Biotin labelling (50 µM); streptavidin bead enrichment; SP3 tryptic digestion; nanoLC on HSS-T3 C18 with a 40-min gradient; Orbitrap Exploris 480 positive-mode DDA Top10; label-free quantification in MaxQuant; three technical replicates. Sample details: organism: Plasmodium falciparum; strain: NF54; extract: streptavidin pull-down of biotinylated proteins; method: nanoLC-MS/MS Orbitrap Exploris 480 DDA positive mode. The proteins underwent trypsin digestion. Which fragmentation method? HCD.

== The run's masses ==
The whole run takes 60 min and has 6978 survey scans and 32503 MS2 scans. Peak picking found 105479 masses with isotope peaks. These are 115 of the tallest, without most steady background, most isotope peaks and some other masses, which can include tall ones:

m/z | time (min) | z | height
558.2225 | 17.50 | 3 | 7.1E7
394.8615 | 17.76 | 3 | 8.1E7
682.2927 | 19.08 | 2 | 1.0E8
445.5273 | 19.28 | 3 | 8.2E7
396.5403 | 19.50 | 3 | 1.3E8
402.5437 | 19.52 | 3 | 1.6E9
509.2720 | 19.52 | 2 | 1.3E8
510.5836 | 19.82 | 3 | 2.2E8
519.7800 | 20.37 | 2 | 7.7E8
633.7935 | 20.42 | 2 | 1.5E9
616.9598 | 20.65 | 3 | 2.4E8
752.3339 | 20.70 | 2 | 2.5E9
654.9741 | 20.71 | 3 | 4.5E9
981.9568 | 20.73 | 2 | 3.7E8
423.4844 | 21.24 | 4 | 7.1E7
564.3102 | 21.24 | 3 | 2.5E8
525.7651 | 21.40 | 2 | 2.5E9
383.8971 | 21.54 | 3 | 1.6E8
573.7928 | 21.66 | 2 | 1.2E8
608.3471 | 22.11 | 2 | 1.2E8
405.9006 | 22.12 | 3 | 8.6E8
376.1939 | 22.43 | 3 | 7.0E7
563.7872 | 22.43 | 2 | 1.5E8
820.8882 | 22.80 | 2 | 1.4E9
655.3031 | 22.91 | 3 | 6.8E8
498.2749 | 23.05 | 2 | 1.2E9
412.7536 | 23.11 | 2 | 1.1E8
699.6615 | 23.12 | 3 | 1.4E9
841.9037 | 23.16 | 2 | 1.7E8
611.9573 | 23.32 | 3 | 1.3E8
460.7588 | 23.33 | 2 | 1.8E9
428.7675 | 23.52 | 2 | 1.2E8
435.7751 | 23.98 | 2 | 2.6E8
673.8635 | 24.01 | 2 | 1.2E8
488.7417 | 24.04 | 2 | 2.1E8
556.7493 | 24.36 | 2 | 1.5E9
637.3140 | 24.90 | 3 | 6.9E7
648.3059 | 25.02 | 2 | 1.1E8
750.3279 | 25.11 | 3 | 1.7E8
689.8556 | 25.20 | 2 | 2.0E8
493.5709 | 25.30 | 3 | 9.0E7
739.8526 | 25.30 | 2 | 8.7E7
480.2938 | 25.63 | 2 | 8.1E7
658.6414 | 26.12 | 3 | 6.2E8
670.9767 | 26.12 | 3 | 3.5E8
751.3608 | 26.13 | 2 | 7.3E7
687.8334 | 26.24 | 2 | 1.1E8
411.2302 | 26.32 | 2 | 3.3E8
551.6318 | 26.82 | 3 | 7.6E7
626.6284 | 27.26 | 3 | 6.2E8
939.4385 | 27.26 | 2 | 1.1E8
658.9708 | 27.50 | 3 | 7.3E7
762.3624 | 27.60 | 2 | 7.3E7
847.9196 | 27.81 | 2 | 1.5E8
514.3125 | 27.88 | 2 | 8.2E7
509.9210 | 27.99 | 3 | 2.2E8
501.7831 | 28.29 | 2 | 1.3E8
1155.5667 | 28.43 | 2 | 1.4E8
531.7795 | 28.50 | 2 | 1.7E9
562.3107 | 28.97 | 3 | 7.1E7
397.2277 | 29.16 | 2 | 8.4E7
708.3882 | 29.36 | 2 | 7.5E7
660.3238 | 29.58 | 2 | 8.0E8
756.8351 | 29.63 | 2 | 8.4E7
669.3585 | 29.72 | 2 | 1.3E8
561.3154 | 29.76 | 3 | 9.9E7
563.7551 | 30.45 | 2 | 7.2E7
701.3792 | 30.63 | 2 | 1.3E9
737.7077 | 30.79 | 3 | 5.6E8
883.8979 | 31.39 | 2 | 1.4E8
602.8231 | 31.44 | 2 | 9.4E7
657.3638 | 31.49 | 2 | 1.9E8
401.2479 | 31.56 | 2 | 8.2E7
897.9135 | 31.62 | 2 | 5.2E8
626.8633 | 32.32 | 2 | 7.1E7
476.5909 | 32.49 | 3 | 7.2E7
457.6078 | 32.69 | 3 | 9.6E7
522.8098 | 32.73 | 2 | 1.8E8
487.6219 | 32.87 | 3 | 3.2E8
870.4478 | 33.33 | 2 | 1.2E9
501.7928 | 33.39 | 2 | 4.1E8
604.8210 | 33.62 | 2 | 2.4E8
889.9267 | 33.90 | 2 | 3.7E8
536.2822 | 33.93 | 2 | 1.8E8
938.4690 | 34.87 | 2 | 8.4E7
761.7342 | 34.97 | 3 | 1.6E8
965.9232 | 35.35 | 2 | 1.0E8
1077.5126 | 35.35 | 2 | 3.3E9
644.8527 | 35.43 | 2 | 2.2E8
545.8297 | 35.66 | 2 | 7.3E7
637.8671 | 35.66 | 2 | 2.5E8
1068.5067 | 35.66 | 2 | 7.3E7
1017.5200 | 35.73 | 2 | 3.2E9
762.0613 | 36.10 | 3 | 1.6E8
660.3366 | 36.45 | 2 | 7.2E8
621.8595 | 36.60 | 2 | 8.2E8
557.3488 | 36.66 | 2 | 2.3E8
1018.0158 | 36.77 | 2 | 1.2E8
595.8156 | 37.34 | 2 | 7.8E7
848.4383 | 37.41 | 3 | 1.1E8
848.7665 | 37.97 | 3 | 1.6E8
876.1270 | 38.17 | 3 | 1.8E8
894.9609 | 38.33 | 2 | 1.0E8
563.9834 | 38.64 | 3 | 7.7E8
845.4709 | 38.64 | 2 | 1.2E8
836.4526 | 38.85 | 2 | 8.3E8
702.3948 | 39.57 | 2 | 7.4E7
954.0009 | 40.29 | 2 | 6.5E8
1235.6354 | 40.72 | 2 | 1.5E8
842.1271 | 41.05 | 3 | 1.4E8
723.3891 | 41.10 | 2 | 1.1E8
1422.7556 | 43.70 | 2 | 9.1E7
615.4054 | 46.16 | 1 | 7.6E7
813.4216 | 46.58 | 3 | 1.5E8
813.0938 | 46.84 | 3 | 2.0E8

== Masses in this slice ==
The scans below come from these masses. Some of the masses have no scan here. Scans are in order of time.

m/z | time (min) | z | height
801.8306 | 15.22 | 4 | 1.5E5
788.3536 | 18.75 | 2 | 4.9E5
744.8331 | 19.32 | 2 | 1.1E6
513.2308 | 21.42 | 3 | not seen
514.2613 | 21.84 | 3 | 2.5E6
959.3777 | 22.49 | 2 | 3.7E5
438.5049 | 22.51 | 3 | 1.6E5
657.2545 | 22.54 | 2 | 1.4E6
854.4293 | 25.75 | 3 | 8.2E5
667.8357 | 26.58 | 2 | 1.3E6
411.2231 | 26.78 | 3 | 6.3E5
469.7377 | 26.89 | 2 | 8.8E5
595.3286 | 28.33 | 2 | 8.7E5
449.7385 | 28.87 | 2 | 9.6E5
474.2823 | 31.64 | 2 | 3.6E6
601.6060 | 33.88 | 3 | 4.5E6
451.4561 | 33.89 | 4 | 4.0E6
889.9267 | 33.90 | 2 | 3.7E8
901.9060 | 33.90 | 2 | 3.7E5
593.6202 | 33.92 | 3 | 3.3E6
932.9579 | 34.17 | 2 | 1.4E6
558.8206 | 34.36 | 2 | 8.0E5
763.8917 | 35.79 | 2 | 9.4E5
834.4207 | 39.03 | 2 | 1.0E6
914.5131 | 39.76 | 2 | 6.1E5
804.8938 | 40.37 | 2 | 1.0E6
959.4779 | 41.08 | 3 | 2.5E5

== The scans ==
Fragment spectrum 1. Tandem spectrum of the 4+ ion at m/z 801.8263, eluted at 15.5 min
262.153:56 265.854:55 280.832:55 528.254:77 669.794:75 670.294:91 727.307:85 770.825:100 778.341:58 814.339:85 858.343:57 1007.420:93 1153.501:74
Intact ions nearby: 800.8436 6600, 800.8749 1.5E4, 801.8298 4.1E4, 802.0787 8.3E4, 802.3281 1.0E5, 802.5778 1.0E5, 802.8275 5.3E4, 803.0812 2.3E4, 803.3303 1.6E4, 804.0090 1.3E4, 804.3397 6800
Sequence: SKEEMSNNNNNNNSSSN[Deamidated]GGAFNNSYHESR
Confidence: fair, 75%
Competing matches: SKEEMSNNNNNNNSSSNGGAFNN[Deamidated]SYHESR (speculative, 10%); SKEEMSNNNNNNNSSSNGGAFN[Deamidated]NSYHESR (speculative, 5%)
Peak annotations for the leading candidate:
| m/z | ion |
|---|---|
| 262.15 | y2 |
| 528.25 | y4 |
| 669.79 | y12^2+ |
| 670.29 | y12^2+ isotope |
| 727.31 | y13^2+ |
| 770.83 | y14^2+ |
| 778.34 | y6 |
| 814.34 | y15^2+ |
| 1153.50 | y9 |

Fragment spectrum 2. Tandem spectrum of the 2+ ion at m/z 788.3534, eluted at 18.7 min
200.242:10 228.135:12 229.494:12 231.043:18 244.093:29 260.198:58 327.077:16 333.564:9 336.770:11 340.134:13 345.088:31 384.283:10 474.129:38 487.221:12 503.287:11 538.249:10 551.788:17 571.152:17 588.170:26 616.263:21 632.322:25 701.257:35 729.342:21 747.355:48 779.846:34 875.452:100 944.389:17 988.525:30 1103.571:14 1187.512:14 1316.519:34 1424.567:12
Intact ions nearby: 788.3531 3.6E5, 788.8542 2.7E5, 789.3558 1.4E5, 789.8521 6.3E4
Sequence: C[Pyro-carbamidomethyl]SNENIKDENEIK
Confidence: fair, 75%
Competing matches: none of these (speculative, 25%)
Peak annotations:
| m/z | ion |
|---|---|
| 228.14 | int NI |
| 231.04 | b2 |
| 244.09 | int NE |
| 260.20 | y2 |
| 327.08 | b3-H2O |
| 345.09 | b3 |
| 474.13 | b4 |
| 503.29 | y4 |
| 551.79 | y9^2+ |
| 571.15 | b5-NH3 |
| 588.17 | b5 |
| 632.32 | y5 |
| 701.26 | b6 |
| 729.34 | y6-H2O |
| 747.36 | y6 |
| 779.85 | precursor-NH3^2+ |
| 875.45 | y7 |
| 944.39 | b8 |
| 988.53 | y8 |
| 1316.52 | b11 |

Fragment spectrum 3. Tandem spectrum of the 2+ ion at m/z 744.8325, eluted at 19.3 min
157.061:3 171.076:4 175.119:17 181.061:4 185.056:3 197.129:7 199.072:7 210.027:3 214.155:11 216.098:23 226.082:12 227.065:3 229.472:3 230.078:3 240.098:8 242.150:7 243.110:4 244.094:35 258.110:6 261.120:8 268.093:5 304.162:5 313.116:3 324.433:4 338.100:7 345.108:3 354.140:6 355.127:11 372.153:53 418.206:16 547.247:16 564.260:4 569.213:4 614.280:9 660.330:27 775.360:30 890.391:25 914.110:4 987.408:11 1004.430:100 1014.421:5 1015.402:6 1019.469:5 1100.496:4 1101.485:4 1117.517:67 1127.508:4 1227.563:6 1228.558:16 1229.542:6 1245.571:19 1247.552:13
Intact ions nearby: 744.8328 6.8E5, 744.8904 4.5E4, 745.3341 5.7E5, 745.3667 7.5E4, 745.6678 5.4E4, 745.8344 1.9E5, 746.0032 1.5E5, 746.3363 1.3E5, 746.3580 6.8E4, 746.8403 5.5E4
Sequence: NEQINDDLENER
Confidence: firm, 99%
Peak annotations:
| m/z | ion |
|---|---|
| 175.12 | y1 |
| 214.16 | int QI-CO |
| 216.10 | a2 |
| 226.08 | b2-H2O |
| 227.07 | b2-NH3 |
| 230.08 | int ND |
| 240.10 | int EQ-H2O |
| 242.15 | int QI |
| 244.09 | b2 |
| 258.11 | int EQ |
| 304.16 | y2 |
| 354.14 | b3-H2O |
| 355.13 | b3-NH3 |
| 372.15 | b3 |
| 418.21 | y3 |
| 547.25 | y4 |
| 614.28 | y10-H2O^2+ |
| 660.33 | y5 |
| 775.36 | y6 |
| 890.39 | y7 |
| 987.41 | y8-NH3 |
| 1004.43 | y8 |
| 1100.50 | y9-NH3 |
| 1117.52 | y9 |
| 1227.56 | y10-H2O |
| 1228.56 | y10-NH3 |
| 1245.57 | y10 |

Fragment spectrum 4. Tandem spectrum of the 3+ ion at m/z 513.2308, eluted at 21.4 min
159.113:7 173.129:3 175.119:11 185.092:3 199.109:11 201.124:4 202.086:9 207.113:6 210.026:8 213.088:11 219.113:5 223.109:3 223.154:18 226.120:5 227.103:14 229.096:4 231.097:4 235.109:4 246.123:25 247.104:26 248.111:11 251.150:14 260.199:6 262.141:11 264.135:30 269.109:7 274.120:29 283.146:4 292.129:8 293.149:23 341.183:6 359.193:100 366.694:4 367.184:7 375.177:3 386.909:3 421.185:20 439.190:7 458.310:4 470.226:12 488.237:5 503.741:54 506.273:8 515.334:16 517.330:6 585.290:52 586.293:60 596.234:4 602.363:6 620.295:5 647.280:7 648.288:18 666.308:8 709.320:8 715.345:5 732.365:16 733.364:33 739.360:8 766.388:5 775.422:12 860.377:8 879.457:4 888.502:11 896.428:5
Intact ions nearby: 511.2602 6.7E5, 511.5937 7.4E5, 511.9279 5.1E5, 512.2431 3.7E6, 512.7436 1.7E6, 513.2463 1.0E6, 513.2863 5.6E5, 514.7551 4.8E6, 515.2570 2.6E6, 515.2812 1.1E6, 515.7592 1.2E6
Sequence: no peptide assigned

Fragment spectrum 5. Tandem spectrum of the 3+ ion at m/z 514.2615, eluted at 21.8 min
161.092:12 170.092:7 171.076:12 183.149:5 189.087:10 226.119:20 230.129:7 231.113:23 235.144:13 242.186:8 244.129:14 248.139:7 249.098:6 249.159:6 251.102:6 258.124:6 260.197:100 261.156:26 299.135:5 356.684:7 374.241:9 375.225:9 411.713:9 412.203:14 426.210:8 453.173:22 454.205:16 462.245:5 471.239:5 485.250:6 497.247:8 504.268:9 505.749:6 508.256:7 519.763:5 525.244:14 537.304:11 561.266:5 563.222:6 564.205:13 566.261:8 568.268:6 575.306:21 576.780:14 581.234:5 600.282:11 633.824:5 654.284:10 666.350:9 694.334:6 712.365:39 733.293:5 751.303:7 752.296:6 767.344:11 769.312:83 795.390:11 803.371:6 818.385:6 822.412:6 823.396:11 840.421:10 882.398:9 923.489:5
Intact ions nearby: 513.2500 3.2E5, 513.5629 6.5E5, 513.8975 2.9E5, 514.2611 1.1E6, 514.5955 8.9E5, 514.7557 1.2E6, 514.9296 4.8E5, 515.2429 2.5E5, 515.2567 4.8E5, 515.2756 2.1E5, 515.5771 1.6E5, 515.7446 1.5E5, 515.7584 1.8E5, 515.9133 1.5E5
Sequence: QFLNDKEEYINK
Confidence: firm, 99%
Peak annotations:
| m/z | ion |
|---|---|
| 244.13 | y2-NH3 |
| 248.14 | a2 |
| 258.12 | b2-H2O |
| 261.16 | y2 |
| 374.24 | y3 |
| 462.25 | y7^2+ |
| 485.25 | b4-H2O |
| 508.26 | precursor-H2O^3+ |
| 519.76 | y8^2+ |
| 537.30 | y4 |
| 568.27 | y9-NH3^2+ |
| 576.78 | y9^2+ |
| 600.28 | b5-H2O |
| 666.35 | y5 |
| 795.39 | y6 |
| 923.49 | y7 |

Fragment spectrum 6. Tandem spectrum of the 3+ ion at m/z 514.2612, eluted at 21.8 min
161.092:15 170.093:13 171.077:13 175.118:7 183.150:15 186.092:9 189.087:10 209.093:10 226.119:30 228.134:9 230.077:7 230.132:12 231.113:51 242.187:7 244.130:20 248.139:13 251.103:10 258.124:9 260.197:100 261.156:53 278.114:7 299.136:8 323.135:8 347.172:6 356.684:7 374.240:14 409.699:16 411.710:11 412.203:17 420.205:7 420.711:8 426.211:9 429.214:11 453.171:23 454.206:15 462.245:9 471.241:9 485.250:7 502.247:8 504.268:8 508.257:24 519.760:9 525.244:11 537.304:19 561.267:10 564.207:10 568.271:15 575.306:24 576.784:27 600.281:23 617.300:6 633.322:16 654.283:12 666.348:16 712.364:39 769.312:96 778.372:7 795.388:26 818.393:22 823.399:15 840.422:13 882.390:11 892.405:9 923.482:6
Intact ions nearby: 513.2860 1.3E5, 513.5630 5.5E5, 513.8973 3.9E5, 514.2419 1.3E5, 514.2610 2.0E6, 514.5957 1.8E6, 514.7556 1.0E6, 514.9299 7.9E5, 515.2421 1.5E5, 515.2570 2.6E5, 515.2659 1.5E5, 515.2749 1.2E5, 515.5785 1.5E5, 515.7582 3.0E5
Same precursor as scan 5 and at about the same time. Shared peaks include scan 5's y3, y4, y5, y6, y7, y7^2+, y8^2+ and y9^2+.
Sequence: QFLNDKEEYINK
Confidence: firm, 99%
Peak annotations:
| m/z | ion |
|---|---|
| 244.13 | y2-NH3 |
| 248.14 | a2 |
| 258.12 | b2-H2O |
| 261.16 | y2 |
| 374.24 | y3 |
| 429.21 | b7-H2O^2+ |
| 462.25 | y7^2+ |
| 485.25 | b4-H2O |
| 508.26 | precursor-H2O^3+ |
| 519.76 | y8^2+ |
| 537.30 | y4 |
| 568.27 | y9-NH3^2+ |
| 576.78 | y9^2+ |
| 600.28 | b5-H2O |
| 633.32 | y10^2+ |
| 666.35 | y5 |
| 778.37 | y6-NH3 |
| 795.39 | y6 |
| 923.48 | y7 |

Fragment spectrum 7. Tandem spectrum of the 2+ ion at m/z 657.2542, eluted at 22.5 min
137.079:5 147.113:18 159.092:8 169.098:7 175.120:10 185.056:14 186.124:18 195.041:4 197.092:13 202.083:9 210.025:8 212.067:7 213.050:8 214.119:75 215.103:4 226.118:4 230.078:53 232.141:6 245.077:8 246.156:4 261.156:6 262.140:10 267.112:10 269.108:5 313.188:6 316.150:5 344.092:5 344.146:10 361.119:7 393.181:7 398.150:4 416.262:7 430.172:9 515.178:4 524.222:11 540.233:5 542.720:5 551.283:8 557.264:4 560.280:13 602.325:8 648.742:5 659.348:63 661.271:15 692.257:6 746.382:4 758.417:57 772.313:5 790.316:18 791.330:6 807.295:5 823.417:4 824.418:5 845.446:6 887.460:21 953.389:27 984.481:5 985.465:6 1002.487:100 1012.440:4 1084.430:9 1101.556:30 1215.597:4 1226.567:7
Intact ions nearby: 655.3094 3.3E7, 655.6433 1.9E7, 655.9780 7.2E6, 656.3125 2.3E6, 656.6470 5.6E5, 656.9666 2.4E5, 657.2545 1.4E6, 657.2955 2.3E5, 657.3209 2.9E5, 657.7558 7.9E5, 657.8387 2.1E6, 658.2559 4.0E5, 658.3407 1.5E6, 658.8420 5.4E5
Sequence: DNMYEHMMDK
Confidence: firm, 99%
Peak annotations:
| m/z | ion |
|---|---|
| 147.11 | y1 |
| 202.08 | a2 |
| 212.07 | b2-H2O |
| 213.05 | b2-NH3 |
| 230.08 | b2 |
| 262.14 | y2 |
| 344.09 | b3-NH3 |
| 361.12 | b3 |
| 393.18 | y3 |
| 398.15 | int EHM |
| 430.17 | int YEH |
| 515.18 | int HMMD |
| 524.22 | y4 |
| 542.72 | y8^2+ |
| 648.74 | precursor-NH3^2+ |
| 772.31 | y6-H2O |
| 790.32 | y6 |
| 953.39 | y7 |
| 1084.43 | y8 |
Apparently also in the isolation window: VNVDEVGGEALGR, 2+, precursor 657.84. Ions: y1 175.12, b2 214.12, y2 232.14, b3 313.19, y4 416.26, y6 602.33, y7 659.35, y8 758.42, y9 887.46, y10 1002.49, y11 1101.56, y12 1215.60

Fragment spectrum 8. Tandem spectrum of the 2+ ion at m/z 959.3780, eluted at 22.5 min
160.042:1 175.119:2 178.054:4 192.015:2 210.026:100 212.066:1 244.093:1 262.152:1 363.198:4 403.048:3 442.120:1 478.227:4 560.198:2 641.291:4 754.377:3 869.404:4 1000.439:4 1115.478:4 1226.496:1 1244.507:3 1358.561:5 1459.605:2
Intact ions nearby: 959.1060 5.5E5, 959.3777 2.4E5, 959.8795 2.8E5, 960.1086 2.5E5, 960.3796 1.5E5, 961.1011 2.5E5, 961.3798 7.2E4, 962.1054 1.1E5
Sequence: DDNNTNEDMDLYDTSR
Confidence: firm, 99%
Peak annotations:
| m/z | ion |
|---|---|
| 175.12 | y1 |
| 262.15 | y2 |
| 363.20 | y3 |
| 442.12 | b4-NH3 |
| 478.23 | y4 |
| 560.20 | b5 |
| 641.29 | y5 |
| 754.38 | y6 |
| 869.40 | y7 |
| 1000.44 | y8 |
| 1115.48 | y9 |
| 1226.50 | y10-H2O |
| 1244.51 | y10 |
| 1358.56 | y11 |
| 1459.61 | y12 |

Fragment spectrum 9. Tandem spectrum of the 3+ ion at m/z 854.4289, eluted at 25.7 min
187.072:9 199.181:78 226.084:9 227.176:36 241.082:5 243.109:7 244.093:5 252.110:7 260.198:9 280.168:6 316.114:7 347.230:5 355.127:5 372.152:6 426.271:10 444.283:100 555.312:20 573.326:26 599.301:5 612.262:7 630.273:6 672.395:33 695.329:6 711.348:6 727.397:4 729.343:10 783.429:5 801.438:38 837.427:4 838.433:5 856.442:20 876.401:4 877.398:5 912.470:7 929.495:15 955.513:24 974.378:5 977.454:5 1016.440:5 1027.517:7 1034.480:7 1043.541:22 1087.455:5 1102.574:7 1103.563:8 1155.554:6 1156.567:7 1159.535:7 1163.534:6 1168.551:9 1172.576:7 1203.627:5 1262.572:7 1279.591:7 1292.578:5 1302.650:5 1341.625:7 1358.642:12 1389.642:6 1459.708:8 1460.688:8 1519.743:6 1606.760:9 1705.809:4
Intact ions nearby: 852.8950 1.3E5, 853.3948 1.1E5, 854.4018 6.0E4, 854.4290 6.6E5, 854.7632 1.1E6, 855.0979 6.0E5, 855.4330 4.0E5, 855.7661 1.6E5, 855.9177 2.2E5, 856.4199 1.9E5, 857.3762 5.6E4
Sequence: IIEENKEVFTGEENQEVEPSIK
Confidence: firm, 99%
Peak annotations:
| m/z | ion |
|---|---|
| 187.07 | int GE |
| 199.18 | a2 |
| 226.08 | int EN-H2O |
| 227.18 | b2 |
| 243.11 | int NQ |
| 244.09 | int EN |
| 260.20 | y2 |
| 316.11 | int GEE |
| 347.23 | y3 |
| 372.15 | int ENQ |
| 426.27 | y4-H2O |
| 444.28 | y4 |
| 555.31 | y5-H2O |
| 573.33 | y5 |
| 599.30 | b5 |
| 672.40 | y6 |
| 727.40 | b6 |
| 783.43 | y7-H2O |
| 801.44 | y7 |
| 838.43 | b7-H2O |
| 856.44 | b7 |
| 912.47 | y8-NH3 |
| 929.50 | y8 |
| 955.51 | b8 |
| 1043.54 | y9 |
| 1102.57 | b9 |
| 1155.55 | y10-NH3 |
| 1156.57 | y10-NH3 isotope |
| 1159.54 | y20-NH3^2+ |
| 1172.58 | y10 |
| 1203.63 | b10 |
| 1341.63 | y12-NH3 |
| 1358.64 | y12 |
| 1459.71 | y13 |
| 1606.76 | y14 |

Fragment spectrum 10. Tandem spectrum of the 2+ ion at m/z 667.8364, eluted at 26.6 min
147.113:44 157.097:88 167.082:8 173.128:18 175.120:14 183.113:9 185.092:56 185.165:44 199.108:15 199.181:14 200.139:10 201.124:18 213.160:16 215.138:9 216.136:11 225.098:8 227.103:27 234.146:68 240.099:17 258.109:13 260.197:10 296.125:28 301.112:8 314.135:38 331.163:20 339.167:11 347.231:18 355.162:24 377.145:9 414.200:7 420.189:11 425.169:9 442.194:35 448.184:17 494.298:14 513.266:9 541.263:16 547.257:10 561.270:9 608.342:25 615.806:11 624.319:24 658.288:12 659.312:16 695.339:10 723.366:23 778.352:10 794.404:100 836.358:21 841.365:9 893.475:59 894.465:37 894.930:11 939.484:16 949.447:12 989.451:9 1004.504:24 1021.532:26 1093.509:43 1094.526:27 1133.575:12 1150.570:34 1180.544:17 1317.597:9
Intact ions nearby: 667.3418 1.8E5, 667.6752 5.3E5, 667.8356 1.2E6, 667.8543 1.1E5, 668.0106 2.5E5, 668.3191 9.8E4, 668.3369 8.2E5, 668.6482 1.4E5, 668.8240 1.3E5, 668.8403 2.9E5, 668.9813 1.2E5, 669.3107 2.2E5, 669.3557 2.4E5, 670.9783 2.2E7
Sequence: SPEQVADNFISK
Confidence: firm, 99%
Peak annotations:
| m/z | ion |
|---|---|
| 147.11 | y1 |
| 157.10 | a2 |
| 167.08 | b2-H2O |
| 173.13 | int IS-CO |
| 183.11 | int IS-H2O |
| 185.09 | b2 |
| 199.11 | int PE-CO |
| 201.12 | int IS |
| 216.14 | y2-H2O |
| 227.10 | int PE |
| 234.15 | y2 |
| 240.10 | int EQ-H2O |
| 258.11 | int EQ |
| 296.13 | b3-H2O |
| 314.14 | b3 |
| 347.23 | y3 |
| 355.16 | int PEQ |
| 377.15 | int DNF |
| 414.20 | a4 |
| 425.17 | b4-NH3 |
| 442.19 | b4 |
| 448.18 | int ADNF |
| 494.30 | y4 |
| 513.27 | a5 |
| 541.26 | b5 |
| 608.34 | y5 |
| 615.81 | y11-NH3^2+ |
| 624.32 | y11^2+ |
| 723.37 | y6 |
| 794.40 | y7 |
| 841.37 | b8 |
| 893.48 | y8 |
| 1004.50 | y9-NH3 |
| 1021.53 | y9 |
| 1150.57 | y10 |

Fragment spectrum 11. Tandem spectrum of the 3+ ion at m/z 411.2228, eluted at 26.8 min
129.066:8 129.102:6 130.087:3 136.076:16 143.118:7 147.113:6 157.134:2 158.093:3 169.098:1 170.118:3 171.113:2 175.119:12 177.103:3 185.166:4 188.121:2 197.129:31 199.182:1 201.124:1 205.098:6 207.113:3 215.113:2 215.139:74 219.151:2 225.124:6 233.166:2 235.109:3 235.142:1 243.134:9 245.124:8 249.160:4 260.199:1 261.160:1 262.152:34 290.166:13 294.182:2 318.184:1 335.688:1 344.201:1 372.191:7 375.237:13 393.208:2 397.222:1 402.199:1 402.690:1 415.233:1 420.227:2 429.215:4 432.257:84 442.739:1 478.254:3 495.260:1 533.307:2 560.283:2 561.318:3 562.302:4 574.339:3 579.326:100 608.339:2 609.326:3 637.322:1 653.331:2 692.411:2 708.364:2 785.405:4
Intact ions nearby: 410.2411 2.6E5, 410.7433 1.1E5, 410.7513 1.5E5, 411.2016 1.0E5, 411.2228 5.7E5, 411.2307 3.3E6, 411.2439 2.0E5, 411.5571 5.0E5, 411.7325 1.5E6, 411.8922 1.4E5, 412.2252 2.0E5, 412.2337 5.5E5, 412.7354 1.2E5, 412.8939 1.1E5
Sequence: LYAVDHLC[Carbamidomethyl]IK
Confidence: good, 90%
Peak annotations:
| m/z | ion |
|---|---|
| 129.10 | y1-H2O |
| 130.09 | y1-NH3 |
| 136.08 | Imm-Y |
| 147.11 | y1 |
| 249.16 | a2 |
| 260.20 | y2 |
| 335.69 | y5^2+ |
| 393.21 | y6^2+ |
| 420.23 | y3 |
| 442.74 | y7^2+ |
| 478.25 | y8^2+ |
| 533.31 | y4 |
| 653.33 | y5-NH3 |
| 785.41 | y6 |
Apparently also in the isolation window: EIFGISR, 2+, precursor 411.23. Ions: y1 175.12, b2 243.13, y2 262.15, y3 375.24, y4 432.26, y5 579.33, y6 692.41

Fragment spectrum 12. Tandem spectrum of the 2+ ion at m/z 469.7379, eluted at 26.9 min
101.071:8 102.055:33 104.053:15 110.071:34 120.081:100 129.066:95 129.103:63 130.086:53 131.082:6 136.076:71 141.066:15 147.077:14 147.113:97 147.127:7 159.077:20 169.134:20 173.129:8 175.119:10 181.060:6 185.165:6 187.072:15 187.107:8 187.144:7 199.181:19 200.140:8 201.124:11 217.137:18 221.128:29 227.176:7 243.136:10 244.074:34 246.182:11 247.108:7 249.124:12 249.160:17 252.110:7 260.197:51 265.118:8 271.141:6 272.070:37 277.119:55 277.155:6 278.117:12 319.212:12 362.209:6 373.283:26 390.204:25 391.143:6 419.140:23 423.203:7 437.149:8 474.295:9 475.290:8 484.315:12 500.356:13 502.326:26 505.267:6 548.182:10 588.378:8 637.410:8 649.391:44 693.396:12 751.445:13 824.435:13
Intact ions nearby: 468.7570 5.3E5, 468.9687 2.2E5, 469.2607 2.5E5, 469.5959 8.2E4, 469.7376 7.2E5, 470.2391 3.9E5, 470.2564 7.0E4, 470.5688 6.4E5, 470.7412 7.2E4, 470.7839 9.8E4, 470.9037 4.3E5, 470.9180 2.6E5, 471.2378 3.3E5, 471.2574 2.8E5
Sequence: EC[Carbamidomethyl]FEIIK
Confidence: firm, 99%
Peak annotations:
| m/z | ion |
|---|---|
| 102.06 | a1 |
| 120.08 | Imm-F |
| 129.10 | y1-H2O |
| 130.09 | y1-NH3 |
| 147.11 | y1 |
| 260.20 | y2 |
| 272.07 | b2-H2O |
| 373.28 | y3 |
| 390.20 | int FEI |
| 419.14 | b3-H2O |
| 437.15 | b3 |
| 484.32 | y4-H2O |
| 502.33 | y4 |
| 548.18 | b4-H2O |
| 649.39 | y5 |

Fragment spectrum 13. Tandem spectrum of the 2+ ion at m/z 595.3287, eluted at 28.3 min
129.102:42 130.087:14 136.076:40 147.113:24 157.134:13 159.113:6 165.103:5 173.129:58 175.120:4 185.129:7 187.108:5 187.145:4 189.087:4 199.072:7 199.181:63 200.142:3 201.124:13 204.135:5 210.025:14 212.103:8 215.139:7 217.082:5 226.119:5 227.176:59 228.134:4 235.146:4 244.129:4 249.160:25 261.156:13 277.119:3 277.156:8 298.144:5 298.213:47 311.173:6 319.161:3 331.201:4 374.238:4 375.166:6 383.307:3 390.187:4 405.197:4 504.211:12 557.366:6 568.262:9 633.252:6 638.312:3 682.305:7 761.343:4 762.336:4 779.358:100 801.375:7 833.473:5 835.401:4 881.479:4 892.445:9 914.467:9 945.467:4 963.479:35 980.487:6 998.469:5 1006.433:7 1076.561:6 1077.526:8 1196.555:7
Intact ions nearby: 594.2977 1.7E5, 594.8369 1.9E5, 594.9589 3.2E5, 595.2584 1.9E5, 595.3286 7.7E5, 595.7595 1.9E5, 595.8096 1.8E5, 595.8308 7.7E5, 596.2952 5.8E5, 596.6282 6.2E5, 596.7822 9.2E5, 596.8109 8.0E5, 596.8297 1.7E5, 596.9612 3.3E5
Sequence: ILAIPNYEEK
Confidence: firm, 99%
Peak annotations:
| m/z | ion |
|---|---|
| 129.10 | y1-H2O |
| 130.09 | y1-NH3 |
| 136.08 | Imm-Y |
| 147.11 | y1 |
| 157.13 | int LA-CO |
| 185.13 | int LA |
| 199.18 | a2 |
| 212.10 | int PN |
| 227.18 | b2 |
| 298.21 | b3 |
| 375.17 | int PNY |
| 405.20 | y3 |
| 504.21 | int PNYE |
| 568.26 | y4 |
| 633.25 | int PNYEE |
| 682.31 | y5 |
| 761.34 | y6-H2O |
| 762.34 | y6-NH3 |
| 779.36 | y6 |
| 892.45 | y7 |
| 945.47 | y8-H2O |
| 963.48 | y8 |
| 1076.56 | y9 |

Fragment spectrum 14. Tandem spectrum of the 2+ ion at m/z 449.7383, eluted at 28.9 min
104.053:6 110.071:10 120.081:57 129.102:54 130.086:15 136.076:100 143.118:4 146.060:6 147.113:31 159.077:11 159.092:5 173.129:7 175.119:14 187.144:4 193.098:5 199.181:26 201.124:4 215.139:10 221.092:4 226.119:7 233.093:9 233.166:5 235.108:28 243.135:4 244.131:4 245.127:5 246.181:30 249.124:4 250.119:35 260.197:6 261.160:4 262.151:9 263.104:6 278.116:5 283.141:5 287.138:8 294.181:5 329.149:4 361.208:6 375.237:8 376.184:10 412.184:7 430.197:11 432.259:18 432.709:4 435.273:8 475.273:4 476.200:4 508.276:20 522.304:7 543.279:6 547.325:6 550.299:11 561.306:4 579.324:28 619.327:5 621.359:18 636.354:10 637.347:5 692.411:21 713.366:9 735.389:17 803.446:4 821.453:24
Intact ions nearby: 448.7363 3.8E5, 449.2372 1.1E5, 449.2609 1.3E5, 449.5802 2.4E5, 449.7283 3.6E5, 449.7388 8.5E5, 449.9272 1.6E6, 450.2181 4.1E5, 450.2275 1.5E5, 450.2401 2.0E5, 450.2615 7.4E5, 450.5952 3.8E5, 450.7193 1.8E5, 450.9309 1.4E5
Sequence: NYLFDVK
Confidence: fair, 70%
Competing matches: NYIFDVK (speculative, 30%)
Peak annotations for the leading candidate:
| m/z | ion |
|---|---|
| 120.08 | Imm-F |
| 129.10 | y1-H2O |
| 130.09 | y1-NH3 |
| 136.08 | Imm-Y |
| 147.11 | y1 |
| 246.18 | y2 |
| 250.12 | a2 |
| 278.12 | b2 |
| 361.21 | y3 |
| 376.18 | int LFD |
| 508.28 | y4 |
| 621.36 | y5 |

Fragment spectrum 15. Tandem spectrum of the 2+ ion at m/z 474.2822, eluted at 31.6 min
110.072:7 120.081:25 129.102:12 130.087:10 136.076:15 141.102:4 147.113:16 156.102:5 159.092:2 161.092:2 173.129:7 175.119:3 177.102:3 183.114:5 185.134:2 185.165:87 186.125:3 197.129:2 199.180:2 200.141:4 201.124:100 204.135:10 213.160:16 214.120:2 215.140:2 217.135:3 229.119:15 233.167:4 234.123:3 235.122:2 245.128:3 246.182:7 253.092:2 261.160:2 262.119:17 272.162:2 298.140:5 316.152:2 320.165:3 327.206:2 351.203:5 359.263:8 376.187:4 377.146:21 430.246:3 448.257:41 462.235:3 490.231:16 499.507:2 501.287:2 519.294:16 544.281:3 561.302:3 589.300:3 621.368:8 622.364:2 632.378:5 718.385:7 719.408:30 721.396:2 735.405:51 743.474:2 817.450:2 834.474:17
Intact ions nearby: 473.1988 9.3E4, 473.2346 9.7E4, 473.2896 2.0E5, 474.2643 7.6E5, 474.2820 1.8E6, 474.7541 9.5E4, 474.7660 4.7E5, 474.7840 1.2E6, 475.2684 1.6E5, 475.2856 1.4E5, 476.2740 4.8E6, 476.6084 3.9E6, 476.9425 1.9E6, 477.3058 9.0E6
Sequence: LVNFDLVK
Confidence: firm, 99%
Peak annotations:
| m/z | ion |
|---|---|
| 120.08 | Imm-F |
| 129.10 | y1-H2O |
| 130.09 | y1-NH3 |
| 147.11 | y1 |
| 185.17 | a2 |
| 213.16 | b2 |
| 246.18 | y2 |
| 327.21 | b3 |
| 359.26 | y3 |
| 376.19 | int FDL |
| 377.15 | int NFD |
| 490.23 | int NFDL |
| 561.30 | a5 |
| 589.30 | b5 |
| 621.37 | y5 |
| 718.39 | y6-NH3 |
| 735.41 | y6 |
| 817.45 | y7-NH3 |
| 834.47 | y7 |
Apparently also in the isolation window: DISLAPFGK, 2+, precursor 474.26. Ions: y2 204.14, b2 229.12, b3 316.15, y3 351.20, y4 448.26, y5 519.29, y6 632.38, y7 719.41

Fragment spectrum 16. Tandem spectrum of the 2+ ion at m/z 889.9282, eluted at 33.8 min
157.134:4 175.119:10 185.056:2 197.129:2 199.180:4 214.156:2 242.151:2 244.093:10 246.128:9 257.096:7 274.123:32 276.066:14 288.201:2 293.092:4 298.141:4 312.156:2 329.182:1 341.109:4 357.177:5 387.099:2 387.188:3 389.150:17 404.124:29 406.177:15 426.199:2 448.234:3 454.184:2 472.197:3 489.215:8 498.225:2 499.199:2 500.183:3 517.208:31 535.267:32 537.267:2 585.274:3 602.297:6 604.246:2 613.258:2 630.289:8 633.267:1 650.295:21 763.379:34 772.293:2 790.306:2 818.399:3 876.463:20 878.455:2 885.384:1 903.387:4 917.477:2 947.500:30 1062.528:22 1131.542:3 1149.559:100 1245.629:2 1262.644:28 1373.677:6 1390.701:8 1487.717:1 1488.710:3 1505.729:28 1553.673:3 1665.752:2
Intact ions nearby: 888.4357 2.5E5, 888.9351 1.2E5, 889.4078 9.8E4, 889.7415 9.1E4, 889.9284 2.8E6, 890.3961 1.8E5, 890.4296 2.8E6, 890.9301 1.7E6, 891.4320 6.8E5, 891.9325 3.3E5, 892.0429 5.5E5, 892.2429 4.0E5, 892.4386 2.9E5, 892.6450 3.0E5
Sequence: IC[Carbamidomethyl]DQISDAILDSC[Carbamidomethyl]LR
Confidence: firm, 99%
Peak annotations:
| m/z | ion |
|---|---|
| 175.12 | y1 |
| 214.16 | int QI-CO |
| 242.15 | int QI |
| 244.09 | int DQ |
| 246.13 | a2 |
| 274.12 | b2 |
| 276.07 | int C[Carbamidomethyl]D |
| 288.20 | y2 |
| 329.18 | int QIS |
| 357.18 | int DQI |
| 387.19 | int ISDA |
| 389.15 | b3 |
| 404.12 | int C[Carbamidomethyl]DQ |
| 448.23 | y3 |
| 489.22 | a4 |
| 499.20 | b4-H2O |
| 500.18 | b4-NH3 |
| 517.21 | b4 |
| 535.27 | y4 |
| 602.30 | a5 |
| 630.29 | b5 |
| 633.27 | y5-NH3 |
| 650.30 | y5 |
| 763.38 | y6 |
| 876.46 | y7 |
| 885.38 | b8-H2O |
| 903.39 | b8 |
| 947.50 | y8 |
| 1062.53 | y9 |
| 1131.54 | y10-H2O |
| 1149.56 | y10 |
| 1245.63 | y11-NH3 |
| 1262.64 | y11 |
| 1373.68 | y12-NH3 |
| 1390.70 | y12 |
| 1487.72 | y13-H2O |
| 1488.71 | y13-NH3 |
| 1505.73 | y13 |
| 1665.75 | y14 |

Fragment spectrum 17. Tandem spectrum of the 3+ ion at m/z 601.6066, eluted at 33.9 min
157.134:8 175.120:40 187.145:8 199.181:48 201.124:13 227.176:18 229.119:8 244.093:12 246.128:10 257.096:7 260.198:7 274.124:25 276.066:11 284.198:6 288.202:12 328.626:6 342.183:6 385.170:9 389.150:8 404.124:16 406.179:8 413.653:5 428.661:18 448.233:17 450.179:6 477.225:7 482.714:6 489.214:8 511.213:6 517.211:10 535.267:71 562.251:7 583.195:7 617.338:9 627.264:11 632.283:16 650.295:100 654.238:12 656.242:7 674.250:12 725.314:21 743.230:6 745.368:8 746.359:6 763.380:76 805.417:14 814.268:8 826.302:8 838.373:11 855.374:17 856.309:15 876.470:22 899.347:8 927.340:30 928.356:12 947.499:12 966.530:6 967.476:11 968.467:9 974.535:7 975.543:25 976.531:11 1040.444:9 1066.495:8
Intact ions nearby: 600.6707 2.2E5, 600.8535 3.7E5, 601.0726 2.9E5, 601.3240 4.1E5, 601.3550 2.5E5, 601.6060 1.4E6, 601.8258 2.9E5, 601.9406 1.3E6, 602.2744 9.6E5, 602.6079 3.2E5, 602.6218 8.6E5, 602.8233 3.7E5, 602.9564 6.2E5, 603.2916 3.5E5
Relative to scan 16, the neutral mass is about 23.96 Da heavier. Shared peaks include scan 16's y1, y2, y3, y4, y5, y6, y7 and y8. Shifted by that mass: scan 16's b8 to 927.34.
Sequence: IC[Carbamidomethyl]DQISDAILDSC[Carbamidomethyl]LR plus an aluminium ion in place of three protons (+23.958 Da), site not determined
Confidence: good, 90%
Peak annotations:
| m/z | ion |
|---|---|
| 175.12 | y1 |
| 199.18 | int IL-CO |
| 201.12 | int IS |
| 227.18 | int IL |
| 229.12 | int LD |
| 244.09 | int DQ |
| 246.13 | a2 |
| 274.12 | b2 |
| 276.07 | int C[Carbamidomethyl]D |
| 288.20 | y2 |
| 389.15 | b3 |
| 404.12 | int C[Carbamidomethyl]DQ |
| 448.23 | y3 |
| 489.21 | a4 |
| 517.21 | b4 |
| 535.27 | y4 |
| 632.28 | y5-H2O |
| 650.30 | y5 |
| 745.37 | y6-H2O |
| 746.36 | y6-NH3 |
| 763.38 | y6 |
| 856.31 | b7 |
| 876.47 | y7 |
| 899.35 | a8 |
| 927.34 | b8 |
| 947.50 | y8 |
| 1040.44 | b9 |

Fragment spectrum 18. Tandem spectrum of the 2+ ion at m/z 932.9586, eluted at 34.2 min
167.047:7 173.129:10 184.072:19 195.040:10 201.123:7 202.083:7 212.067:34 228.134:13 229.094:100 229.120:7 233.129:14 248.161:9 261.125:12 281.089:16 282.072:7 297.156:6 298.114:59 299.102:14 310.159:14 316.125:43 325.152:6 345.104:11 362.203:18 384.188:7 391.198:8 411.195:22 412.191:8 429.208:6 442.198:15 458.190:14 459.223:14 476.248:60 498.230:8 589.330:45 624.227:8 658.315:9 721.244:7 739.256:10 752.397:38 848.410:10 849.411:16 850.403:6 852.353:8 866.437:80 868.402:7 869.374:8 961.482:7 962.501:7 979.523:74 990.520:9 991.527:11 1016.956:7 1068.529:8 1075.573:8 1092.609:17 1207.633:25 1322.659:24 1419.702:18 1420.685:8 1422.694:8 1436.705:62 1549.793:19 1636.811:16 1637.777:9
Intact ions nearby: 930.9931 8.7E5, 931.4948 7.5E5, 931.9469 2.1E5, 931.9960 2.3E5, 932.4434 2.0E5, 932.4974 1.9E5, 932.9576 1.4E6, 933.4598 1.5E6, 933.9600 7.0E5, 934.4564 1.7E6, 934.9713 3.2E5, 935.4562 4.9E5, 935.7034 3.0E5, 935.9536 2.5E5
Sequence: NNSLNDDIINYINNTK
Confidence: firm, 99%
Peak annotations:
| m/z | ion |
|---|---|
| 173.13 | int SL-CO |
| 184.07 | int NS-H2O |
| 201.12 | int SL |
| 202.08 | int NS |
| 212.07 | b2-NH3 |
| 228.13 | int LN |
| 229.09 | b2 |
| 229.12 | int DI |
| 248.16 | y2 |
| 298.11 | b3-H2O |
| 299.10 | b3-NH3 |
| 316.13 | b3 |
| 345.10 | int NDD |
| 362.20 | y3 |
| 391.20 | int INY |
| 411.20 | b4-H2O |
| 429.21 | b4 |
| 458.19 | int LNDD |
| 459.22 | y4-NH3 |
| 476.25 | y4 |
| 589.33 | y5 |
| 752.40 | y6 |
| 849.41 | y7-NH3 |
| 866.44 | y7 |
| 869.37 | b8-NH3 |
| 962.50 | y8-NH3 |
| 979.52 | y8 |
| 1075.57 | y9-NH3 |
| 1092.61 | y9 |
| 1207.63 | y10 |
| 1322.66 | y11 |
| 1436.71 | y12 |
| 1549.79 | y13 |
| 1636.81 | y14 |

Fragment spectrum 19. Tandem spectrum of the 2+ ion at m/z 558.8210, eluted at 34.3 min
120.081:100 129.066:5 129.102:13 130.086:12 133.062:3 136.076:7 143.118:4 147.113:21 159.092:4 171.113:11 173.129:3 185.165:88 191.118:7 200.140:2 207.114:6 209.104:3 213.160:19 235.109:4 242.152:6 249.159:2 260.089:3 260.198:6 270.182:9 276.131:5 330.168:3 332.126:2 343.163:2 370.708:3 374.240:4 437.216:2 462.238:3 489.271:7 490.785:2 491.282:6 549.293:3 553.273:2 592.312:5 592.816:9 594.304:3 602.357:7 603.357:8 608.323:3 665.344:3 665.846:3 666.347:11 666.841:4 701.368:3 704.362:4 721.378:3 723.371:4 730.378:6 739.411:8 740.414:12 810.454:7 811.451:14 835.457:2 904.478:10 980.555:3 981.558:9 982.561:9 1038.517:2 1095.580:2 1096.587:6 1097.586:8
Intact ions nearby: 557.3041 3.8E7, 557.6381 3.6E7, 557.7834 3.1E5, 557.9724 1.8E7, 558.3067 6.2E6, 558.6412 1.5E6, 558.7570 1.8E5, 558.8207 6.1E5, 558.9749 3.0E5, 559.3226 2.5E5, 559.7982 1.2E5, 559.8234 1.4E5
Sequence: LVSIELWEK
Confidence: good, 95%
Peak annotations:
| m/z | ion |
|---|---|
| 129.10 | y1-H2O |
| 130.09 | y1-NH3 |
| 147.11 | y1 |
| 159.09 | Imm-W |
| 185.17 | a2 |
| 213.16 | b2 |
| 330.17 | int SIE |
| 462.24 | y3 |
| 704.36 | y5 |
| 904.48 | y7 |

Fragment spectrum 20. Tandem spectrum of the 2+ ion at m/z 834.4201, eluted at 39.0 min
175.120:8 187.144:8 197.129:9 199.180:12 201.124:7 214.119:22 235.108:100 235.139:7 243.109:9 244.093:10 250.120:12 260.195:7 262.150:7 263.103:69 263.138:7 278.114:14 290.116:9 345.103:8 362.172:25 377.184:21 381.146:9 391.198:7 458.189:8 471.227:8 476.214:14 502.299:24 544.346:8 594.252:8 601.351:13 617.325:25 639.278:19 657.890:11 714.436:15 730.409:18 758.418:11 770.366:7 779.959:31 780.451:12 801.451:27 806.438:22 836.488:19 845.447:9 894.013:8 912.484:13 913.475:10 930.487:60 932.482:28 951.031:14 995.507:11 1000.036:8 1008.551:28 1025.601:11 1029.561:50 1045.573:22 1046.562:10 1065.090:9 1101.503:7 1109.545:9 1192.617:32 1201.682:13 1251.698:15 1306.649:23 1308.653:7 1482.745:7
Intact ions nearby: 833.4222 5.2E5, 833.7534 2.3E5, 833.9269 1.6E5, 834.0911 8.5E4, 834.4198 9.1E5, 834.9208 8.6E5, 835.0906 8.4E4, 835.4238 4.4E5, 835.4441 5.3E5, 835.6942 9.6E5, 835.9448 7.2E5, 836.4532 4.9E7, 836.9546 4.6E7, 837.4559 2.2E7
Sequence: DFVNYVEAIDNQIK
Confidence: firm, 99%
Peak annotations:
| m/z | ion |
|---|---|
| 214.12 | int VN |
| 235.11 | a2 |
| 243.11 | int NQ |
| 250.12 | int NY-CO |
| 260.20 | y2 |
| 263.10 | b2 |
| 263.14 | int YV |
| 278.11 | int NY |
| 362.17 | b3 |
| 377.18 | int VNY |
| 476.21 | b4 |
| 502.30 | y4 |
| 617.33 | y5 |
| 639.28 | b5 |
| 730.41 | y6 |
| 801.45 | y7 |
| 912.48 | y8-H2O |
| 913.48 | y8-NH3 |
| 930.49 | y8 |
| 1029.56 | y9 |
| 1192.62 | y10 |
| 1306.65 | y11 |

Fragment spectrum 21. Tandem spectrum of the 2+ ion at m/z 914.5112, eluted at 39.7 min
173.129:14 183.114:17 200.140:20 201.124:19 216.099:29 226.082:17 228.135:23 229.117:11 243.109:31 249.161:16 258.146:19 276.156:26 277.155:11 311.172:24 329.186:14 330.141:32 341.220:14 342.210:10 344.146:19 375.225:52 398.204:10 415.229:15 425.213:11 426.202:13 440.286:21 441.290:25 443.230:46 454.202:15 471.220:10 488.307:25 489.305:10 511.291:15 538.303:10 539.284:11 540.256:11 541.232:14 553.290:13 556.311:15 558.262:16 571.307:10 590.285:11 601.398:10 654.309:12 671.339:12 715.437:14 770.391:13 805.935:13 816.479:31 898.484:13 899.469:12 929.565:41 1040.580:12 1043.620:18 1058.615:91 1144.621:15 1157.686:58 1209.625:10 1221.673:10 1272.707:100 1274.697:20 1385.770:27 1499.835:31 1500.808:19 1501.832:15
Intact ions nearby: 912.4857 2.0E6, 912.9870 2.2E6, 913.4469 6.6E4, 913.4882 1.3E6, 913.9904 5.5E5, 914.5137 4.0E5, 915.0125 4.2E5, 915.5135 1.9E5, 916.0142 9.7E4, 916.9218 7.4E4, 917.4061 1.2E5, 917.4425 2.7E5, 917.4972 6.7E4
Sequence: LSQNLDVELTNLIVEK
Confidence: firm, 99%
Peak annotations:
| m/z | ion |
|---|---|
| 173.13 | a2 |
| 183.11 | b2-H2O |
| 200.14 | int NL-CO |
| 201.12 | b2 |
| 216.10 | int SQ |
| 228.14 | int NL |
| 229.12 | int LD |
| 243.11 | int QN |
| 258.15 | y2-H2O |
| 276.16 | y2 |
| 311.17 | b3-H2O |
| 329.19 | b3 |
| 330.14 | int SQN |
| 341.22 | int NLI |
| 344.15 | int DVE |
| 375.23 | y3 |
| 415.23 | a4 |
| 425.21 | b4-H2O |
| 426.20 | b4-NH3 |
| 440.29 | int NLIV |
| 443.23 | b4 |
| 471.22 | int QNLD |
| 488.31 | y4 |
| 538.30 | b5-H2O |
| 539.28 | b5-NH3 |
| 556.31 | b5 |
| 601.40 | y5 |
| 654.31 | b6-NH3 |
| 671.34 | b6 |
| 715.44 | y6 |
| 770.39 | b7 |
| 805.94 | y14-NH3^2+ |
| 816.48 | y7 |
| 929.57 | y8 |
| 1040.58 | y9-H2O |
| 1058.62 | y9 |
| 1157.69 | y10 |
| 1209.63 | b11-H2O |
| 1272.71 | y11 |
| 1385.77 | y12 |
| 1499.84 | y13 |

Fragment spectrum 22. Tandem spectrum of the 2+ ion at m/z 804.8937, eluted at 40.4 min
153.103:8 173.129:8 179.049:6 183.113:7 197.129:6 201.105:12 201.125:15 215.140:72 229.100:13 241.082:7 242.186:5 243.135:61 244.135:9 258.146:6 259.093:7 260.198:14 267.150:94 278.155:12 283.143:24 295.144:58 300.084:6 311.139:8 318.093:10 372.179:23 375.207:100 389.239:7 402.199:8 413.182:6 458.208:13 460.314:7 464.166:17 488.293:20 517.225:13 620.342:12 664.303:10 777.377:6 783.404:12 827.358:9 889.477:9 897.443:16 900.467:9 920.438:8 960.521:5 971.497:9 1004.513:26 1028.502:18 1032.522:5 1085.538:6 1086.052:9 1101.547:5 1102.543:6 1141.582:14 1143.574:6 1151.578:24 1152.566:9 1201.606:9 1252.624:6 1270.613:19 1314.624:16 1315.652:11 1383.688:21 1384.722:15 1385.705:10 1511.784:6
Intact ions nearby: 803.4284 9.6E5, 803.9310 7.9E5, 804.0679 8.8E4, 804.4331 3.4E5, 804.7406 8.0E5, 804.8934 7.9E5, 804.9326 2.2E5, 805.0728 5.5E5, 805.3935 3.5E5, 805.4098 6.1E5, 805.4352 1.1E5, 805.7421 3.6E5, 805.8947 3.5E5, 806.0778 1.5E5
Sequence: FFYFDSSNIIPMK
Confidence: firm, 99%
Peak annotations:
| m/z | ion |
|---|---|
| 267.15 | a2 |
| 278.16 | y2 |
| 295.14 | b2 |
| 375.21 | y3 |
| 402.20 | int SSNI |
| 458.21 | b3 |
| 488.29 | y4 |
| 889.48 | y8 |
| 1004.51 | y9 |
| 1151.58 | y10 |
| 1314.62 | y11 |

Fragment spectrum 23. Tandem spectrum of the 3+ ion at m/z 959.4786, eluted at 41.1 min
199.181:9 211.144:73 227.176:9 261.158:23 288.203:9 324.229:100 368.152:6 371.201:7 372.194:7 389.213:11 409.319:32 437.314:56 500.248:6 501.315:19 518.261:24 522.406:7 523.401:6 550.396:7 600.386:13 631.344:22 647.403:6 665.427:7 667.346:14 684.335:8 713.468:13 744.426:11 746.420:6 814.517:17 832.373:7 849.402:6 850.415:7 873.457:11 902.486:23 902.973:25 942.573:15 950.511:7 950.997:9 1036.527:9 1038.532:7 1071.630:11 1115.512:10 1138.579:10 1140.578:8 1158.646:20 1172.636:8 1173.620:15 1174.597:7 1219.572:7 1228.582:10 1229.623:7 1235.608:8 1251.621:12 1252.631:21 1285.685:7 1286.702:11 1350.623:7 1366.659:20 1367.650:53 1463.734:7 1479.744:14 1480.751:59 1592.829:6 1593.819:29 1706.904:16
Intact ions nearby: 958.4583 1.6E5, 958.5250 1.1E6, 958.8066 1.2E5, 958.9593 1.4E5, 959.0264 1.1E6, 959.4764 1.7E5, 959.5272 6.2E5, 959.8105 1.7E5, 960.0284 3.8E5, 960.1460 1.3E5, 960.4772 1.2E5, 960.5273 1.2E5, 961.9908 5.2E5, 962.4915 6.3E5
Sequence: TEHSIVGFDELGGDNFSEQTLVNVLR
Confidence: good, 90%
Peak annotations:
| m/z | ion |
|---|---|
| 288.20 | y2 |
| 368.15 | b3 |
| 501.32 | y4 |
| 600.39 | y5 |
| 667.35 | b6 |
| 713.47 | y6 |
| 814.52 | y7 |
| 942.57 | y8 |
| 1071.63 | y9 |
| 1115.51 | b10 |
| 1158.65 | y10 |
| 1228.58 | b11 |
Apparently also in the isolation window: LPLLIDNTYEILEQNK, 2+, precursor 958.53. Ions: b2 211.14, y2 261.16, b3 324.23, y3 389.21, b4 437.31, y4 518.26, b5 550.40, y5 631.34, b6 665.43, y6 744.43, y8 1036.53, y10 1251.62, y11 1366.66, y12 1479.74, y13 1592.83

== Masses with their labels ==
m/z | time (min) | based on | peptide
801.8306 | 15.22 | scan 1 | SKEEMSNNNNNNNSSSN[Deamidated]GGAFNNSYHESR (site uncertain)
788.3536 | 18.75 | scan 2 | C[Pyro-carbamidomethyl]SNENIKDENEIK (uncertain)
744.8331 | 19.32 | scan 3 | NEQINDDLENER
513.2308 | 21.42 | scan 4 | not assigned
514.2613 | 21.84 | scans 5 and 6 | QFLNDKEEYINK
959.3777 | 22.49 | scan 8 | DDNNTNEDMDLYDTSR
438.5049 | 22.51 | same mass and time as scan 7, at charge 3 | DNMYEHMMDK
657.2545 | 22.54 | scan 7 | DNMYEHMMDK
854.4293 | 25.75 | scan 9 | IIEENKEVFTGEENQEVEPSIK
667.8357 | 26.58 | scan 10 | SPEQVADNFISK
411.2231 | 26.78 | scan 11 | LYAVDHLC[Carbamidomethyl]IK
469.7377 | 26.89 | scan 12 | EC[Carbamidomethyl]FEIIK
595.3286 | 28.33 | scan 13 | ILAIPNYEEK
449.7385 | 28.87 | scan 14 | NYLFDVK (I or L uncertain)
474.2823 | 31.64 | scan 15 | LVNFDLVK
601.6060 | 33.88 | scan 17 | IC[Carbamidomethyl]DQISDAILDSC[Carbamidomethyl]LR and an aluminium ion in place of three protons (+23.958 Da), position not fixed by the fragments
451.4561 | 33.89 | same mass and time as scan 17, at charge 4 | IC[Carbamidomethyl]DQISDAILDSC[Carbamidomethyl]LR plus an aluminium ion in place of three protons (+23.958 Da), site not determined
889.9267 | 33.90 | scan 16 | IC[Carbamidomethyl]DQISDAILDSC[Carbamidomethyl]LR
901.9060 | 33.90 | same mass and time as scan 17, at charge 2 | IC[Carbamidomethyl]DQISDAILDSC[Carbamidomethyl]LR plus an aluminium ion in place of three protons (+23.958 Da), site not determined
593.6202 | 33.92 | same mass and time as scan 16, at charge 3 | IC[Carbamidomethyl]DQISDAILDSC[Carbamidomethyl]LR
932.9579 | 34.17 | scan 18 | NNSLNDDIINYINNTK
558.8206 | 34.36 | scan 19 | LVSIELWEK
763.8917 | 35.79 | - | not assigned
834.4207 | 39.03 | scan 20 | DFVNYVEAIDNQIK
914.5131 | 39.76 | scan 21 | LSQNLDVELTNLIVEK
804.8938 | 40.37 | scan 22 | FFYFDSSNIIPMK
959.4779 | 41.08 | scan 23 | TEHSIVGFDELGGDNFSEQTLVNVLR